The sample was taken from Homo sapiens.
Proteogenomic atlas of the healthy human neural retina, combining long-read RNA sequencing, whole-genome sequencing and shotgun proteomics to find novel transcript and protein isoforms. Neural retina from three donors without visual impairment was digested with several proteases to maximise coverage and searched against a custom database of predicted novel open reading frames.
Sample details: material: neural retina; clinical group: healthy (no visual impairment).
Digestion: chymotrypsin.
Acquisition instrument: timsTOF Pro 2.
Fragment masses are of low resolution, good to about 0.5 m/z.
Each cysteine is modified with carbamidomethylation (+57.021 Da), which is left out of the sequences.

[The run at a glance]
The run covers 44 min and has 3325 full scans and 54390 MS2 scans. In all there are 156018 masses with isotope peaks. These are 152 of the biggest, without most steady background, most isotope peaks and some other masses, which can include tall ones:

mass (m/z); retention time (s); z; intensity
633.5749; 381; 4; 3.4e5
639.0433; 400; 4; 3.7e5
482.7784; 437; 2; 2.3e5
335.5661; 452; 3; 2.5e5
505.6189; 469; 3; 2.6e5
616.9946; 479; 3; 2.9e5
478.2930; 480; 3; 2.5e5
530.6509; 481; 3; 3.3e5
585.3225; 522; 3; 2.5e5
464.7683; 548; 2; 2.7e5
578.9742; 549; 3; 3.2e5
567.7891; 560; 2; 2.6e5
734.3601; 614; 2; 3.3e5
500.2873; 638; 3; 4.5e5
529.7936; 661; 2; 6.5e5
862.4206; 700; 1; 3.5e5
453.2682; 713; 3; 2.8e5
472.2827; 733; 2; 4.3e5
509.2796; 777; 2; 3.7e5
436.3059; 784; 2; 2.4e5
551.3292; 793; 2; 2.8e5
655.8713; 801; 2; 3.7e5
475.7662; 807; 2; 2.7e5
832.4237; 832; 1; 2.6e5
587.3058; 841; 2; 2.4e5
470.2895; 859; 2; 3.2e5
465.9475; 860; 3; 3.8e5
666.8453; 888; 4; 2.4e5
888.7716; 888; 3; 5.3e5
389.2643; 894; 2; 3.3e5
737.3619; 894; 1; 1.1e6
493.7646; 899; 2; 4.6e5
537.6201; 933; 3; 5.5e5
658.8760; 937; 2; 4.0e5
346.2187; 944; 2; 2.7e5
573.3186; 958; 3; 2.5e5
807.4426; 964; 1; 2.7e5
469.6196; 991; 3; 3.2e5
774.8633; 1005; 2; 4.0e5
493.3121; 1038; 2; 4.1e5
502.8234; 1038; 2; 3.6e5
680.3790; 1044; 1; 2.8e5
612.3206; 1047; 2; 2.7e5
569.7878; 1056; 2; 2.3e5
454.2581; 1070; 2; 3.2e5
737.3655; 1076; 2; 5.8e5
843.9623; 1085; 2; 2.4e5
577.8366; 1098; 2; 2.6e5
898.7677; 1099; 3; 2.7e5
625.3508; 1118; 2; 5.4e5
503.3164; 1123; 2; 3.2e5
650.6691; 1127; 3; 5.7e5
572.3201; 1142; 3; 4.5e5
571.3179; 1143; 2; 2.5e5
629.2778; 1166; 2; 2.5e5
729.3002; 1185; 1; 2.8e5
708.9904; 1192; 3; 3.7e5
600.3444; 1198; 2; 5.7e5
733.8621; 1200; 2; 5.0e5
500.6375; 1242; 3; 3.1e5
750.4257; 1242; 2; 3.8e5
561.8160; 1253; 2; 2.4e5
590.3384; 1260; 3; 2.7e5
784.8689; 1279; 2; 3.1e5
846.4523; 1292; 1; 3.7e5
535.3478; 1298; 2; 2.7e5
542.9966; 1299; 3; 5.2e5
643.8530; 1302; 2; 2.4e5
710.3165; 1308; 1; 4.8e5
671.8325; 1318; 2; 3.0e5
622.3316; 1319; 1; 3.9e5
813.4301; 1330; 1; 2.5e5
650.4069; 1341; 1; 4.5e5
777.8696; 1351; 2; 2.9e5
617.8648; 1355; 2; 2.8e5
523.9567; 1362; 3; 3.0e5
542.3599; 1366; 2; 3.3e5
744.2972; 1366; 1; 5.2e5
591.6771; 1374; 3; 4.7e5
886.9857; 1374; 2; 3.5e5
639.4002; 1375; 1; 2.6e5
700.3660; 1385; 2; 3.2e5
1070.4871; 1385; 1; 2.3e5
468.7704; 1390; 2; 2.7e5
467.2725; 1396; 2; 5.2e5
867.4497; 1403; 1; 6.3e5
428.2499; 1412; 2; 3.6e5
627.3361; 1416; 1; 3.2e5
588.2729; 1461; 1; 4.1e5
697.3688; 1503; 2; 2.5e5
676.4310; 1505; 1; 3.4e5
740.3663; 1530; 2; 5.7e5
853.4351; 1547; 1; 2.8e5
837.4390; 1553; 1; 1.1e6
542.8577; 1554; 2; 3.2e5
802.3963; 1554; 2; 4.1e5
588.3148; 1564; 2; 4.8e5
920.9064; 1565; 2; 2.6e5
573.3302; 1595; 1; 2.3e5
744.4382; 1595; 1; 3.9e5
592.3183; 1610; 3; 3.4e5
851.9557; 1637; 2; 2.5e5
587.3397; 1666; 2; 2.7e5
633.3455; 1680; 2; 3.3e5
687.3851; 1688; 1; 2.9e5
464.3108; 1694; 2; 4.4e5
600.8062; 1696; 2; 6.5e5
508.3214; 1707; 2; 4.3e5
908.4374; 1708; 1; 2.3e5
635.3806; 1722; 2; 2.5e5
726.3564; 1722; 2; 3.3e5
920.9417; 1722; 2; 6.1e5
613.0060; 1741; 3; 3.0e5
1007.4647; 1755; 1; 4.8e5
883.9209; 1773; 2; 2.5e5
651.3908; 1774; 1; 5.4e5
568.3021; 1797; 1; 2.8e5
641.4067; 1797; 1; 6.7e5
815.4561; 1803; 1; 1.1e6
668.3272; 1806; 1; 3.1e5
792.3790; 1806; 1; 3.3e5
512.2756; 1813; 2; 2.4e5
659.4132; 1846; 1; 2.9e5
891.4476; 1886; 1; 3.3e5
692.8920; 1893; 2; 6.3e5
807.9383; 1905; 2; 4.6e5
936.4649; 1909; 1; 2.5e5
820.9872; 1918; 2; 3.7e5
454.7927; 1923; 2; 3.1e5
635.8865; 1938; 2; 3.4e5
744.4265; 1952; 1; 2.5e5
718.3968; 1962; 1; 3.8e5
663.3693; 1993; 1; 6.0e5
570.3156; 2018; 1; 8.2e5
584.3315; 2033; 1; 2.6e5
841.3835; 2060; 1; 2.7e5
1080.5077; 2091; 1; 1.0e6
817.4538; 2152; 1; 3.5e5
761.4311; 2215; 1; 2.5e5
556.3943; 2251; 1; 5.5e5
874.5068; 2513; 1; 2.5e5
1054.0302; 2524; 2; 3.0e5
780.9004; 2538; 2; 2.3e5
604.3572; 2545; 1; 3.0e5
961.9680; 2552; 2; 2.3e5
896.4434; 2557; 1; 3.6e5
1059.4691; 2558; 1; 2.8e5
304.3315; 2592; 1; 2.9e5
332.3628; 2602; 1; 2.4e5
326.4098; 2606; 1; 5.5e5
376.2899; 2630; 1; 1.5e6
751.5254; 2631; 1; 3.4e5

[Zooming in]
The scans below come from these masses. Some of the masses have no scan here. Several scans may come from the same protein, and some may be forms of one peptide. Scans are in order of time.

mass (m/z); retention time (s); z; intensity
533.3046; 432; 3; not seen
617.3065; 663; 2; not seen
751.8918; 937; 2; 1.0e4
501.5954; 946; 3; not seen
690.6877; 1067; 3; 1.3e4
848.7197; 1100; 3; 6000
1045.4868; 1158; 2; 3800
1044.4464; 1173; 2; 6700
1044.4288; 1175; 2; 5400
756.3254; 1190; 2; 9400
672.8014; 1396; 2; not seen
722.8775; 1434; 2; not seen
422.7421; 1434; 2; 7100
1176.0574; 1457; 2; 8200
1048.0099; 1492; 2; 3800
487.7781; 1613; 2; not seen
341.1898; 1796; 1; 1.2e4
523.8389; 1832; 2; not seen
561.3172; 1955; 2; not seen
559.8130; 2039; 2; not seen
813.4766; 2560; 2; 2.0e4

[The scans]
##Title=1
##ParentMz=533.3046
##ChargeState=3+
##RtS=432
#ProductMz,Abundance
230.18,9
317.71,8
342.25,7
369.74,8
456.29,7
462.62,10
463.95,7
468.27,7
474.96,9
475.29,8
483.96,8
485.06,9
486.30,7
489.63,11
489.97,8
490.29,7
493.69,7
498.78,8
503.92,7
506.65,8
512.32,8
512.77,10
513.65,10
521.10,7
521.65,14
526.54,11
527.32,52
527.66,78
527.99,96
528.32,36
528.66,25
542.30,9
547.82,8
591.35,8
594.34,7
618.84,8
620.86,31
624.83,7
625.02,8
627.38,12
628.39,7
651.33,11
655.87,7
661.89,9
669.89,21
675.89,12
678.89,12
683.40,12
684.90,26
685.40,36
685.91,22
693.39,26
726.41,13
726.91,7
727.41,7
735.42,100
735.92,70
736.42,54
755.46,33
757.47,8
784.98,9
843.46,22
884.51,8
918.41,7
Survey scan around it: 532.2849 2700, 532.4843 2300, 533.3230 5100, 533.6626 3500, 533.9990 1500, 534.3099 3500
Peptide call: KTKENLEKTRHTL
ID confidence: 99%
Explained peaks: 230.18 is b2 | 526.54 is y4 | 527.66 is parent-H2O(3+) | 620.86 is y10(2+) | 627.38 is y5 | 683.40 is b11(2+) | 684.90 is y11(2+) | 726.41 is y12-H2O(2+) | 735.42 is y12(2+) | 755.46 is y6 | 843.46 is b7 | 884.51 is y7

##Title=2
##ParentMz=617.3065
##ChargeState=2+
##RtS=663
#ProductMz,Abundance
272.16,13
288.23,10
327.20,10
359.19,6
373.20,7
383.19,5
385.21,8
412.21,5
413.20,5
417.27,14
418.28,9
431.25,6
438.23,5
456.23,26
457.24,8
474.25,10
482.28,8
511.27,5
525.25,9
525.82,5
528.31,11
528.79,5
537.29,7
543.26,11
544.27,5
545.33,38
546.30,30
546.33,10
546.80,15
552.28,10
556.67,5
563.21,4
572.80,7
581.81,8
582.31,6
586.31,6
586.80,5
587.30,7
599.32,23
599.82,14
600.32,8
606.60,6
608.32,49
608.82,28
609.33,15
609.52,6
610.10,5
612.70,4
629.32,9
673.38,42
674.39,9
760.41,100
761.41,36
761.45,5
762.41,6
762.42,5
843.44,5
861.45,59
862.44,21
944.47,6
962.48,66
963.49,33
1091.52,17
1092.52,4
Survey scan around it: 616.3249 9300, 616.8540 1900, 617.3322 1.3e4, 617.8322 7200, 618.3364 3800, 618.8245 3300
Peptide call: AAETTSQQERL
ID confidence: 99%
Explained peaks: 272.16 is b3 | 288.23 is y2 | 373.20 is b4 | 417.27 is y3 | 431.25 is y7(2+) | 456.23 is b5-H2O | 457.24 is b5-H2O 13C | 474.25 is b5 | 528.31 is y4-NH3 | 543.26 is b6-H2O | 544.27 is b6-H2O 13C | 545.33 is y4 | 581.81 is y10(2+) | 608.32 is parent-H2O(2+) | 673.38 is y5 | 674.39 is y5 13C | 760.41 is y6 | 761.41 is y6 13C | 843.44 is y7-H2O | 861.45 is y7 | 862.44 is y7 13C | 944.47 is y8-H2O | 962.48 is y8 | 963.49 is y8 13C | 1091.52 is y9 | 1092.52 is y9 13C

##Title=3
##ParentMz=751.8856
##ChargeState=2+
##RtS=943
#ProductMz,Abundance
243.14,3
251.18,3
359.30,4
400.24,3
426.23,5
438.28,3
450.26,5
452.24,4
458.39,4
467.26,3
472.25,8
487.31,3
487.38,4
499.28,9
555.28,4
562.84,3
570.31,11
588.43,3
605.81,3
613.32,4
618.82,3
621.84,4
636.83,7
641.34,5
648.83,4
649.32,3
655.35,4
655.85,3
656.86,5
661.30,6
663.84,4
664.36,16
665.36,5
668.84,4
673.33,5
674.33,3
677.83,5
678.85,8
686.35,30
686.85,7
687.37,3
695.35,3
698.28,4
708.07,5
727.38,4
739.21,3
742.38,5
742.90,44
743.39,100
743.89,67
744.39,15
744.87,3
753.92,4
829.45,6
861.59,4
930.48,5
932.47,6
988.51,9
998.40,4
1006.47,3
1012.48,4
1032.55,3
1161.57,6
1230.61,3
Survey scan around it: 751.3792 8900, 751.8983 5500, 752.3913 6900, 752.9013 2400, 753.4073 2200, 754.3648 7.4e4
Peptide call: QNVEDEAETKKVL
ID confidence: 99%
Explained peaks: 243.14 is b2 | 359.30 is y3 | 487.38 is y4 | 570.31 is y5-H2O | 588.43 is y5 | 678.85 is y12-H2O(2+) | 686.35 is b12(2+) | 698.28 is b6-NH3 | 742.90 is parent-H2O(2+) | 988.51 is a9 | 998.40 is b9-H2O | 1032.55 is y9 | 1161.57 is y10

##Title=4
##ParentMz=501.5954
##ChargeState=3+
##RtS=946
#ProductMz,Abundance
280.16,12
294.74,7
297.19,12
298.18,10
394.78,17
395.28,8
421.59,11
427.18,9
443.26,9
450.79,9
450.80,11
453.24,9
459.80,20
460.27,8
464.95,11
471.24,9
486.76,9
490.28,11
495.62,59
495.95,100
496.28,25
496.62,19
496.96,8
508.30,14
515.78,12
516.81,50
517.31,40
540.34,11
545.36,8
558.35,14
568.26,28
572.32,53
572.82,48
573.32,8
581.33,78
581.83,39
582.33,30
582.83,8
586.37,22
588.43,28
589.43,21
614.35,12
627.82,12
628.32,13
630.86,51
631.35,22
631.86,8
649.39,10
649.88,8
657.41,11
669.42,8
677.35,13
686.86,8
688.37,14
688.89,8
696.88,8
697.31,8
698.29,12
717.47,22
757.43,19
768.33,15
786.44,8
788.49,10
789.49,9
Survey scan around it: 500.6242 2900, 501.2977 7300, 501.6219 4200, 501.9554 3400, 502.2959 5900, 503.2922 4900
Peptide call: QNVEDEAETKKVL
ID confidence: 99%
Explained peaks: 294.74 is y5(2+) | 394.78 is y7(2+) | 471.24 is b4 | 495.95 is parent-H2O(3+) | 516.81 is y9(2+) | 568.26 is b5-H2O | 572.82 is b10(2+) | 581.33 is y10(2+) | 586.37 is b5 | 588.43 is y5 | 630.86 is y11(2+) | 717.47 is y6 | 786.44 is b7 | 788.49 is y7

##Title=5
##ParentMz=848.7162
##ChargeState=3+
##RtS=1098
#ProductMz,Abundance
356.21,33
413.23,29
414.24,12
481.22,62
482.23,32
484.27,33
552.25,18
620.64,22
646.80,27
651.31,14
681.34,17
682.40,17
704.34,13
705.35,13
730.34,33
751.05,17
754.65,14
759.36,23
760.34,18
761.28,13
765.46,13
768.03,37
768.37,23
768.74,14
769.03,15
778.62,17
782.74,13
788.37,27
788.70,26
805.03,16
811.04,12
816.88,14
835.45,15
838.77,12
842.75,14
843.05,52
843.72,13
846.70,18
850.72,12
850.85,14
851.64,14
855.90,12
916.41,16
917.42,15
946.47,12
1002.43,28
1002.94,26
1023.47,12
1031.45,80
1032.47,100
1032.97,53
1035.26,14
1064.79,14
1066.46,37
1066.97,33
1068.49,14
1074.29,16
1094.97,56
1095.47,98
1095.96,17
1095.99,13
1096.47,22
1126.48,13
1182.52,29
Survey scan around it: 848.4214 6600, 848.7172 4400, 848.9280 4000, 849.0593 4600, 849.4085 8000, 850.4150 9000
Peptide call: (+42.01)-AELGAGGDGHRGGDGAVRSETAPDSY
ID confidence: 99%
Explained peaks: 356.21 is b3 | 413.23 is b4 | 481.22 is y4 | 484.27 is b5 | 552.25 is y5 | 646.80 is b14(2+) | 730.34 is y23(3+) | 768.03 is y24(3+) | 838.77 is b18(2+) | 843.05 is parent-H2O(3+) | 916.41 is y18(2+) | 946.47 is b20(2+) | 1002.43 is y20(2+) | 1031.45 is y21(2+) | 1032.47 is b22(2+) | 1066.46 is y22(2+) | 1095.47 is y23(2+)

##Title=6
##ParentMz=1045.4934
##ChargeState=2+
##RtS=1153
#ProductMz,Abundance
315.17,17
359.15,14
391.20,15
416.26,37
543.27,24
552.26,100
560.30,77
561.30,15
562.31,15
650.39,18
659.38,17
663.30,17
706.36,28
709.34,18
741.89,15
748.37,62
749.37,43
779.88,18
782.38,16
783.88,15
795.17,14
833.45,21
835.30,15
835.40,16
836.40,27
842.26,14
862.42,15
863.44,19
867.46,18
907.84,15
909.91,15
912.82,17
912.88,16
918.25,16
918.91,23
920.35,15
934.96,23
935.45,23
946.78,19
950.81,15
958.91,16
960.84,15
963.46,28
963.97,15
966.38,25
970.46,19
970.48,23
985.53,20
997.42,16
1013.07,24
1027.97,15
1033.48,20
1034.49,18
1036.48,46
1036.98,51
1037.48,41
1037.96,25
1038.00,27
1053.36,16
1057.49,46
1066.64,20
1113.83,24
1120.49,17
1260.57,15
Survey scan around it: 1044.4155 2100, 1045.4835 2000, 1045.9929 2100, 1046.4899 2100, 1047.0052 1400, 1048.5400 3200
Peptide call: RTSAGSPANQSPTSPVSNQGF
ID confidence: 90%
Explained peaks: 416.26 is b4 | 543.27 is b6-NH3 | 552.26 is y5 | 560.30 is b6 | 561.30 is b6 13C | 748.37 is y7 | 835.40 is y8 | 970.48 is b10 | 1033.48 is y10 | 1036.98 is parent-H2O(2+) | 1057.49 is b11 | 1120.49 is y11

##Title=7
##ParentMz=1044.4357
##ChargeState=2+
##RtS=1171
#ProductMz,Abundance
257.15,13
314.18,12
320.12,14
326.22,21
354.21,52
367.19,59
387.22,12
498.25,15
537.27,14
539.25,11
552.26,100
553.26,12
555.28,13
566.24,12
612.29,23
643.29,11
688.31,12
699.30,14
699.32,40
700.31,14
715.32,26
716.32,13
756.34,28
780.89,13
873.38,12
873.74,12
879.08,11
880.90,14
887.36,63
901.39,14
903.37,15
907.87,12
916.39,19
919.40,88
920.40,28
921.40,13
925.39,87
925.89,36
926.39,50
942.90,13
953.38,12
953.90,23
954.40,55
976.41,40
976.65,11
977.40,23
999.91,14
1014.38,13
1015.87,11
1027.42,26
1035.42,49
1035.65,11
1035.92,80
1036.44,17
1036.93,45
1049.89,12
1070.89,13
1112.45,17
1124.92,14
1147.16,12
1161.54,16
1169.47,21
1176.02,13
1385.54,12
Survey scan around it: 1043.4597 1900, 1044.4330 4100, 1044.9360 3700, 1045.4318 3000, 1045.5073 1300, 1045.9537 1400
Peptide call: GQPAGSGGSGYGPQGDYGQQGY
ID confidence: 99%
Explained peaks: 326.22 is a4 | 354.21 is b4 | 367.19 is y3 | 498.25 is b6 | 537.27 is b7-H2O | 552.26 is y5 | 553.26 is y5 13C | 555.28 is b7 | 612.29 is b8 | 699.32 is b9 | 700.31 is b9 13C | 715.32 is y6 | 716.32 is y6 13C | 756.34 is b10 | 887.36 is y8 | 901.39 is b11-H2O | 919.40 is b11 | 920.40 is b11 13C | 976.41 is b12 | 1035.92 is parent-H2O(2+) | 1112.45 is y10 | 1169.47 is y11

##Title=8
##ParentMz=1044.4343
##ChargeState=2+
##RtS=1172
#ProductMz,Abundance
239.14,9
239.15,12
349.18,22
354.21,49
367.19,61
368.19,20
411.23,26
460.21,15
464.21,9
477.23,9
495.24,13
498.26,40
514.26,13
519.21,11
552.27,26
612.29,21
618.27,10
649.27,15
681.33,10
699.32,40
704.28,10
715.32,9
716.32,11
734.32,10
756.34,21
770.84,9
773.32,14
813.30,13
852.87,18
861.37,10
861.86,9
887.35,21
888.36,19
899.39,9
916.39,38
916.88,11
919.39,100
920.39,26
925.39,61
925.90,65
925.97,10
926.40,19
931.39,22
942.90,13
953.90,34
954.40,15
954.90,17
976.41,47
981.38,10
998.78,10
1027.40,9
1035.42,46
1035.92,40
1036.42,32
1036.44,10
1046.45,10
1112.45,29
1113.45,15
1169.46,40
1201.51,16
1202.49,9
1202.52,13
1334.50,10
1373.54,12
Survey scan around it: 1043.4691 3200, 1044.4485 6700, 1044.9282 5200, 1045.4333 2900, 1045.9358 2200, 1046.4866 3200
Same precursor as scan 7 and at about the same time. Recurring here: that scan's b11, b12, y3, y5, y6, y8, y10 and y11.
Peptide call: GQPAGSGGSGYGPQGDYGQQGY
ID confidence: 99%
Explained peaks: 239.15 is y2 | 349.18 is y3-H2O | 354.21 is b4 | 367.19 is y3 | 368.19 is y3 13C | 411.23 is b5 | 477.23 is y4-H2O | 495.24 is y4 | 498.26 is b6 | 552.27 is y5 | 612.29 is b8 | 681.33 is b9-H2O | 699.32 is b9 | 715.32 is y6 | 756.34 is b10 | 813.30 is y7-NH3 | 887.35 is y8 | 919.39 is b11 | 920.39 is b11 13C | 976.41 is b12 | 1035.42 is parent-H2O(2+) | 1112.45 is y10 | 1113.45 is y10 13C | 1169.46 is y11 | 1201.51 is b14 | 1202.49 is b14 13C | 1373.54 is b16

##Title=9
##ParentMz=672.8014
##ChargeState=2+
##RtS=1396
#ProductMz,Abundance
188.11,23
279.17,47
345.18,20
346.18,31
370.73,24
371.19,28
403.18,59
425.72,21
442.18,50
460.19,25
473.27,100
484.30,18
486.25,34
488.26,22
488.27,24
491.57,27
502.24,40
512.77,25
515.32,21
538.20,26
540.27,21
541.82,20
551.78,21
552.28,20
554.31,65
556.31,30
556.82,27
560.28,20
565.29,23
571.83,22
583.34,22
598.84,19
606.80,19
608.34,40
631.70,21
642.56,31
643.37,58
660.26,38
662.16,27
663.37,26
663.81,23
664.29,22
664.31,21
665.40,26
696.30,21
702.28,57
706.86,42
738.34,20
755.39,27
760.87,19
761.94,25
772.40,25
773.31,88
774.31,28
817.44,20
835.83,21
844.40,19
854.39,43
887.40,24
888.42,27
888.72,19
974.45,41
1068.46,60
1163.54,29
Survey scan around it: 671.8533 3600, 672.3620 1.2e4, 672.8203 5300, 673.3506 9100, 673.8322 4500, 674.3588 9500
Peptide call: (+42.01)-AEQSDEAVKYY
ID confidence: 99%
Explained peaks: 345.18 is y2 | 371.19 is b3 | 473.27 is y3 | 551.78 is y9(2+) | 554.31 is y4-H2O | 643.37 is y5 | 663.81 is parent-H2O(2+) | 702.28 is b6 | 755.39 is y6-NH3 or b7-H2O | 772.40 is y6 | 773.31 is b7 | 774.31 is b7 13C | 844.40 is a8 | 854.39 is b8-H2O | 887.40 is y7 | 974.45 is y8 | 1163.54 is b10

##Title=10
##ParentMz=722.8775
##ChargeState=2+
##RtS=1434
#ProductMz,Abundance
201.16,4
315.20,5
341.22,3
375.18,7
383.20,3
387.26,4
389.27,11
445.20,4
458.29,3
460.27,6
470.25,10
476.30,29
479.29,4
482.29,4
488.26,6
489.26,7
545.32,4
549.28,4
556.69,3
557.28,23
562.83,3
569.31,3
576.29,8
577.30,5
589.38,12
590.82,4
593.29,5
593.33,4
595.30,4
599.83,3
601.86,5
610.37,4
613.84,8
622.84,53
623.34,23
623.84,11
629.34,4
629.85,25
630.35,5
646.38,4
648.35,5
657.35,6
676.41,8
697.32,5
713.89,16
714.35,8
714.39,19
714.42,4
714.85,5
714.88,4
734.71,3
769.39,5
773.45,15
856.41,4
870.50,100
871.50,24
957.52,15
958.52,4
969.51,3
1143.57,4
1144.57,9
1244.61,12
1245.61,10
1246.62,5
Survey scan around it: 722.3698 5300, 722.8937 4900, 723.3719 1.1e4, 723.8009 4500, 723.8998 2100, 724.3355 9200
Peptide call: TVTGESPPSLSKEL
ID confidence: 99%
Explained peaks: 201.16 is b2 | 341.22 is b4-H2O | 387.26 is y7(2+) | 389.27 is y3 | 458.29 is y4-H2O | 460.27 is a5 | 470.25 is b5-H2O | 476.30 is y4 | 479.29 is y9(2+) | 488.26 is b5 | 557.28 is b6-H2O | 589.38 is y5 | 622.84 is y12(2+) | 676.41 is y6 | 713.89 is parent-H2O(2+) | 769.39 is b8 | 773.45 is y7 | 856.41 is b9 | 870.50 is y8 | 871.50 is y8 13C | 957.52 is y9 | 958.52 is y9 13C | 969.51 is b10 | 1143.57 is y11 | 1244.61 is y12 | 1245.61 is y12 13C

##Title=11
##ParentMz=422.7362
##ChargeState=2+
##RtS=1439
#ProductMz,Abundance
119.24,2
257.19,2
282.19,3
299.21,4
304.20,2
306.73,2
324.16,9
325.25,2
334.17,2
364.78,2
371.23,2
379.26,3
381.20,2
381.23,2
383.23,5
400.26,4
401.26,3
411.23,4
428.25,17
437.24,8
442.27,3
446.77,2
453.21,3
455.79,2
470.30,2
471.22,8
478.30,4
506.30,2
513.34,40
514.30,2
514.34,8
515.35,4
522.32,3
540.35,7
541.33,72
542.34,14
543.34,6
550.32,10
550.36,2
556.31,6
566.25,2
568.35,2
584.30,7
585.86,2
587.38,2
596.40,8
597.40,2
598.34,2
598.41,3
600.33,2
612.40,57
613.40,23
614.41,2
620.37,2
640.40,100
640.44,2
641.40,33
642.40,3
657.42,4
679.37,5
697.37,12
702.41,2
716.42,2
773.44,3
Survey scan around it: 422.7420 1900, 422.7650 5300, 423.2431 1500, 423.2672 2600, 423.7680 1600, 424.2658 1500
Peptide call: AAREIVW
ID confidence: 80%
Not ruled out: AAERLRE (15%)
More than one peptide fits the precursor and some of the fragments.
Explained peaks for the first candidate: 282.19 is b3-NH3 | 299.21 is b3 | 304.20 is y2 | 411.23 is b4-NH3 | 428.25 is b4 | 541.33 is b5 | 542.34 is b5 13C | 640.40 is b6 | 702.41 is y5 | 773.44 is y6

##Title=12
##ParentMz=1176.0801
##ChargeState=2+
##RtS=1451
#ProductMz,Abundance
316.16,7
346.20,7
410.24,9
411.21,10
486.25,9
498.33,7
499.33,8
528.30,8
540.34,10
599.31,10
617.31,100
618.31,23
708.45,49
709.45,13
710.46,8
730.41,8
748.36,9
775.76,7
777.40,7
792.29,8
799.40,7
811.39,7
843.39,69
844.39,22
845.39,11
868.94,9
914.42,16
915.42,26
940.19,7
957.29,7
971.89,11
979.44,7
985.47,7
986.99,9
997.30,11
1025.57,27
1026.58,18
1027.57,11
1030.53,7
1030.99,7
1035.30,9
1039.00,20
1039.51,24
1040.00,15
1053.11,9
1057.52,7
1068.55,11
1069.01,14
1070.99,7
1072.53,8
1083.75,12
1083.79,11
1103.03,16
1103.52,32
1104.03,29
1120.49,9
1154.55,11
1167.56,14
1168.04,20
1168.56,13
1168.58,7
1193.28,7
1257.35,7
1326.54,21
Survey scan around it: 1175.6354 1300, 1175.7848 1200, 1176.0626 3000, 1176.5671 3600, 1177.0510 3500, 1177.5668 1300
Peptide call: IVERPLPGYPDAEAPEPSSAGAQ
ID confidence: 90%
Explained peaks: 346.20 is y4 | 498.33 is b4 | 599.31 is y7-H2O | 617.31 is y7 | 618.31 is y7 13C | 708.45 is b6 | 709.45 is b6 13C | 777.40 is a7 | 843.39 is y9 | 844.39 is y9 13C | 914.42 is y10 | 1025.57 is b9 | 1026.58 is b9 13C | 1039.00 is b20(2+) | 1103.52 is b22(2+) | 1326.54 is y14

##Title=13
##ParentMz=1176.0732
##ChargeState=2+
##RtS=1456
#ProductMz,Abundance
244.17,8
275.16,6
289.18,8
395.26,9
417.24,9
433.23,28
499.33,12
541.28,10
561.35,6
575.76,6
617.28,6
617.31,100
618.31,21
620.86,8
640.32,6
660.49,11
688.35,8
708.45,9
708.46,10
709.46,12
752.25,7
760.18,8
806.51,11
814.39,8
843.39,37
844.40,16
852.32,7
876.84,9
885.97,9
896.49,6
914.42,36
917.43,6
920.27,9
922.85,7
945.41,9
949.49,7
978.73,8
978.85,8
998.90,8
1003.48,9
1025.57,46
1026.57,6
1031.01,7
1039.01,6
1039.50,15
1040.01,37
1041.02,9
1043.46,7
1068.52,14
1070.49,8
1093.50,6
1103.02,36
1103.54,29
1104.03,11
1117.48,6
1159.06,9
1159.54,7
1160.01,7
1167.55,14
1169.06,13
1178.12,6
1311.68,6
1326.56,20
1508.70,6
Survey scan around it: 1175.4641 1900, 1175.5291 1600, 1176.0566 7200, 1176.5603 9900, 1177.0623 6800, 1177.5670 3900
Same precursor as scan 12 and at about the same time. The peaks in common include that scan's b6, b9, b20(2+), y7, y9, y10 and y14.
Peptide call: IVERPLPGYPDAEAPEPSSAGAQ
ID confidence: 99%
Explained peaks: 275.16 is y3 | 433.23 is y5 | 617.31 is y7 | 618.31 is y7 13C | 708.46 is b6 | 843.39 is y9 | 844.40 is y9 13C | 896.49 is y10-H2O | 914.42 is y10 | 1003.48 is b19(2+) | 1025.57 is b9 | 1026.57 is b9 13C | 1039.01 is b20(2+) | 1043.46 is y11 | 1070.49 is y21(2+) | 1103.02 is b22(2+) | 1326.56 is y14 | 1508.70 is b14

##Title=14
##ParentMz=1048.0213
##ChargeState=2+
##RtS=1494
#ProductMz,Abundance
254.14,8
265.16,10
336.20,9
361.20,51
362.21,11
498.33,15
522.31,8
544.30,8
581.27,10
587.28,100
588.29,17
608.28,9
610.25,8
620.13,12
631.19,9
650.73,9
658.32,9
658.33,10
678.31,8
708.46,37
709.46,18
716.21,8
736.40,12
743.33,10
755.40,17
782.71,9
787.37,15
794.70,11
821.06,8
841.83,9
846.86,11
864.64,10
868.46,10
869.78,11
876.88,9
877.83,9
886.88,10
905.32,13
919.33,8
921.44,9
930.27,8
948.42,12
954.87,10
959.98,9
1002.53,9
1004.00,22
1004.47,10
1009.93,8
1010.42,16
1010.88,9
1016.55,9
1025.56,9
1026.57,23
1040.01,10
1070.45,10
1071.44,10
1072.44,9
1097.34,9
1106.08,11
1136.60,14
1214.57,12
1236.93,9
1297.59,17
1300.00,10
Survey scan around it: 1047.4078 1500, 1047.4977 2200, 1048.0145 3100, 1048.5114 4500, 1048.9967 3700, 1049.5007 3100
Against scan 13, this peptide measures about 256.10 Da lighter. The peaks in common include scan 13's b6 and b9. Moved by the same mass: scan 13's y7 to 361.20 (y4 here), y9 to 587.28 (y6 here), y10 to 658.33 (y7 here), y11 to 787.37 (y8 here), y14 to 1070.45 (y11 here).
Peptide call: IVERPLPGYPDAEAPEPSSA
ID confidence: 90%
Explained peaks: 361.20 is y4 | 362.21 is y4 13C | 498.33 is b4 | 587.28 is y6 | 588.29 is y6 13C | 658.33 is y7 | 708.46 is b6 | 709.46 is b6 13C | 787.37 is y8 | 1025.56 is b9 | 1070.45 is y11

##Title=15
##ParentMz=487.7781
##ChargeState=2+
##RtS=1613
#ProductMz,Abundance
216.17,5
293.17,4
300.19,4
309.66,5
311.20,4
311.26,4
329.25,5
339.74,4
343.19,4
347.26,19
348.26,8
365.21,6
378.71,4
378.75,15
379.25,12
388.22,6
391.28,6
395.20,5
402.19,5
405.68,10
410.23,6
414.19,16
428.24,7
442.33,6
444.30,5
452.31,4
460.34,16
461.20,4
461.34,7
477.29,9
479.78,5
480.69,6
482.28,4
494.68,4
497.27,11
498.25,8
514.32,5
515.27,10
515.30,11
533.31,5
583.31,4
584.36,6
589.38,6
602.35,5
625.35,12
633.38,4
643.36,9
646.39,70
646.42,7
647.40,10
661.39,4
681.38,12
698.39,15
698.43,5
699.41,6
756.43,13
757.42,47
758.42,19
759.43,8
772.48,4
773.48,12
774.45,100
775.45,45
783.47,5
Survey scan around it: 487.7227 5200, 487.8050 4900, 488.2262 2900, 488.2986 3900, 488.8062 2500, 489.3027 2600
Peptide call: SIQGELSKL
ID confidence: 99%
Explained peaks: 311.20 is b3-H2O | 347.26 is y3 | 378.75 is y7-H2O(2+) | 442.33 is y4-H2O | 460.34 is y4 | 461.20 is y4 13C | 497.27 is b5-H2O | 515.30 is b5 | 589.38 is y5 | 646.39 is y6 | 698.39 is b7-NH3 | 756.43 is y7-H2O | 757.42 is y7-NH3 | 758.42 is y7-NH3 13C | 774.45 is y7 | 775.45 is y7 13C

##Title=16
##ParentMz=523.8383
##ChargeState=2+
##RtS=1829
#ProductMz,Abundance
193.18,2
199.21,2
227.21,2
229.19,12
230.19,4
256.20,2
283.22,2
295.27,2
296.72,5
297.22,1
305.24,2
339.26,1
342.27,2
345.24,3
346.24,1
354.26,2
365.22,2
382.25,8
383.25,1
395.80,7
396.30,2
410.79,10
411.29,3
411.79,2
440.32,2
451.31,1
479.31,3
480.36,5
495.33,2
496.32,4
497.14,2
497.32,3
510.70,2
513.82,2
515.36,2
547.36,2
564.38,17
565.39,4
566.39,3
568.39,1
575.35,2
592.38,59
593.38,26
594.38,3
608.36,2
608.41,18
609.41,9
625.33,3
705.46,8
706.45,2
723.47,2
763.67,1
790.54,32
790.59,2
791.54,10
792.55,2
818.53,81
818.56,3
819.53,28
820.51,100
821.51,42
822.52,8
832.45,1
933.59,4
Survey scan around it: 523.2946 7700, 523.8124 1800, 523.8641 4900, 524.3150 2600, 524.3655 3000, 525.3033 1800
Peptide call: LLPRQPLPL
ID confidence: 99%
Explained peaks: 229.19 is y2 | 342.27 is y3 | 410.79 is y7(2+) | 480.36 is b4 | 608.41 is b5 | 609.41 is b5 13C | 705.46 is b6 | 790.54 is a7 | 818.53 is b7 | 820.51 is y7 | 821.51 is y7 13C | 933.59 is y8

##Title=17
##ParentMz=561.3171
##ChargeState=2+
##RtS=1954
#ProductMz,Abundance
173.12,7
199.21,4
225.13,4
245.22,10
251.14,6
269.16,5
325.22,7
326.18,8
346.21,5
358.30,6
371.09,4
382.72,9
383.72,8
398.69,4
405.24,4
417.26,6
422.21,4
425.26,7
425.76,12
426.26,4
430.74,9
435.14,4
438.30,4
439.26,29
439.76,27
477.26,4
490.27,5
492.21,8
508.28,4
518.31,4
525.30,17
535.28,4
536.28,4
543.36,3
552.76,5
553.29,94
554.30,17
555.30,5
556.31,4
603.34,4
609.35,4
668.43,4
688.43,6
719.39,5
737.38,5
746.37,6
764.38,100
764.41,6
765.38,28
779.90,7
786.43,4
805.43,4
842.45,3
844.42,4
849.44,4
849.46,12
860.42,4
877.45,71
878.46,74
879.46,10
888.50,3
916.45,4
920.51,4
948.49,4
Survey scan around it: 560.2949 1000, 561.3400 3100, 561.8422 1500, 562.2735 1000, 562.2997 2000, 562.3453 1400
Peptide call: ASHSGIPNIIL
ID confidence: 99%
Explained peaks: 245.22 is y2 | 358.30 is y3 | 382.72 is b8(2+) | 422.21 is b5-H2O | 439.26 is b9(2+) | 525.30 is a6 | 535.28 is b6-H2O | 553.29 is b6 | 554.30 is b6 13C | 746.37 is b8-H2O | 764.38 is b8 | 849.46 is a9 | 860.42 is b9-NH3 | 877.45 is b9

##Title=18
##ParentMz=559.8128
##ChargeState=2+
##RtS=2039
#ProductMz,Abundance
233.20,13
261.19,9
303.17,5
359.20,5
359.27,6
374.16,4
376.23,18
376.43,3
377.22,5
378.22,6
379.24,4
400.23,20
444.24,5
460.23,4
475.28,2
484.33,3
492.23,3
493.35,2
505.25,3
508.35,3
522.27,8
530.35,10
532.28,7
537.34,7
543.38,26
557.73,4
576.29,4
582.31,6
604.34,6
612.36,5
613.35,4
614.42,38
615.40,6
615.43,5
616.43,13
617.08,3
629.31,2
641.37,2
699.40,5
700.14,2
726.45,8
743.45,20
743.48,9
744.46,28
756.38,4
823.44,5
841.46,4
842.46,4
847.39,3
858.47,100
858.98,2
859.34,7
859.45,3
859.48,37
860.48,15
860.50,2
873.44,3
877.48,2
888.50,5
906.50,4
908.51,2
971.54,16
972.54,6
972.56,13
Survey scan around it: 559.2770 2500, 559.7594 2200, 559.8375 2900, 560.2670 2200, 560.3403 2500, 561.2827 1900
Peptide call: FLDEAAARLL
ID confidence: 99%
Explained peaks: 233.20 is a2 | 261.19 is b2 | 376.23 is b3 | 505.25 is b4 | 543.38 is y5 | 576.29 is b5 | 614.42 is y6 | 615.40 is y6 13C | 629.31 is b6-H2O | 726.45 is y7-NH3 | 743.45 is y7 | 841.46 is y8-NH3 | 858.47 is y8 | 971.54 is y9 | 972.54 is y9 13C

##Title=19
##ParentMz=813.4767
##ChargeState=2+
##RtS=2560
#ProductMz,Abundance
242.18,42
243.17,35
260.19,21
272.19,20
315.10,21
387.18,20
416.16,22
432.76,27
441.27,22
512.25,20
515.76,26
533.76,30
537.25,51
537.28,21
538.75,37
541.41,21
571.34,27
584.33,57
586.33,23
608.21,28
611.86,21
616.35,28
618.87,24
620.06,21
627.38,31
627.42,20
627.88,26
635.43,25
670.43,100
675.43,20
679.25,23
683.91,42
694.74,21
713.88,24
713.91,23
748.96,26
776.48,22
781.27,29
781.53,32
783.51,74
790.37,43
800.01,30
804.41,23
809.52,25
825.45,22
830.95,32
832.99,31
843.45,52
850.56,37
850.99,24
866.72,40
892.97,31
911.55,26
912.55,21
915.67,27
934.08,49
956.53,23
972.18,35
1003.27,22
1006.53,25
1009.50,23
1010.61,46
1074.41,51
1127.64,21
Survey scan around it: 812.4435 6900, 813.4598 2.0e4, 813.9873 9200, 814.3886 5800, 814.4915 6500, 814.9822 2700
Peptide call: SLLDKIIGAVDQIQL
ID confidence: 99%
Explained peaks: 242.18 is y2-H2O | 260.19 is y2 | 616.35 is y5 | 627.38 is b12(2+) | 670.43 is b6 | 683.91 is b13(2+) | 783.51 is b7 | 804.41 is parent-H2O(2+) | 825.45 is y8-H2O | 843.45 is y8 | 911.55 is b9 | 956.53 is y9 | 1010.61 is b10

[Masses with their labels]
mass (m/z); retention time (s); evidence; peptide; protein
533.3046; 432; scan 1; KTKENLEKTRHTL; CAVIN1
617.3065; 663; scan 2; AAETTSQQERL; PALM
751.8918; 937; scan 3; QNVEDEAETKKVL; PALM
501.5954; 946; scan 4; QNVEDEAETKKVL; PALM
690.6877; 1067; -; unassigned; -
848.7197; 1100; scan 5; (+42.01)-AELGAGGDGHRGGDGAVRSETAPDSY; MAP7
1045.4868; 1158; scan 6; RTSAGSPANQSPTSPVSNQGF; CRTC1
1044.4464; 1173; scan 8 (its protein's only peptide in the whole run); GQPAGSGGSGYGPQGDYGQQGY; SYP (rests on one peptide)
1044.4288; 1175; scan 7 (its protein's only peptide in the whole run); GQPAGSGGSGYGPQGDYGQQGY; SYP (rests on one peptide)
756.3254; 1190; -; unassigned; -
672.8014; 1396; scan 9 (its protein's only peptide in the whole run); (+42.01)-AEQSDEAVKYY; CYB5A (rests on one peptide)
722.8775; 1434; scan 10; TVTGESPPSLSKEL; CRTC1
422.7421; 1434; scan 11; AAREIVW (uncertain); MAP7, if the peptide is right
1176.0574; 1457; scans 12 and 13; IVERPLPGYPDAEAPEPSSAGAQ; CAVIN1
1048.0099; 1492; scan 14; IVERPLPGYPDAEAPEPSSA; CAVIN1
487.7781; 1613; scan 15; SIQGELSKL; CAVIN1
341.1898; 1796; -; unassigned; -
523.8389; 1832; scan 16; LLPRQPLPL; PALM
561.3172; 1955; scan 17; ASHSGIPNIIL; CRTC1
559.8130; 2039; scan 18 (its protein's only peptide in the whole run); FLDEAAARLL; PGLS (rests on one peptide)
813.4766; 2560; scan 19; SLLDKIIGAVDQIQL; CAVIN1

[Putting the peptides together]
- Scans 1, 12, 13, 14, 15 and 19: 5 peptides of Caveolae-associated protein 1 (CAVIN1, Q6NZI2). These scans cover residues 8-30, 56-70, 88-96 and 258-270 of its 390 residues.
- Scans 2, 3, 4 and 16: 3 peptides of Paralemmin-1 (PALM, O75781). These scans cover residues 5-15, 193-201 and 306-318 of its 387 residues.
- Scans 6, 10 and 17: 3 peptides of CREB-regulated transcription coactivator 1 (CRTC1, Q6UUV9). These scans cover residues 448-468 and 553-577 of its 634 residues.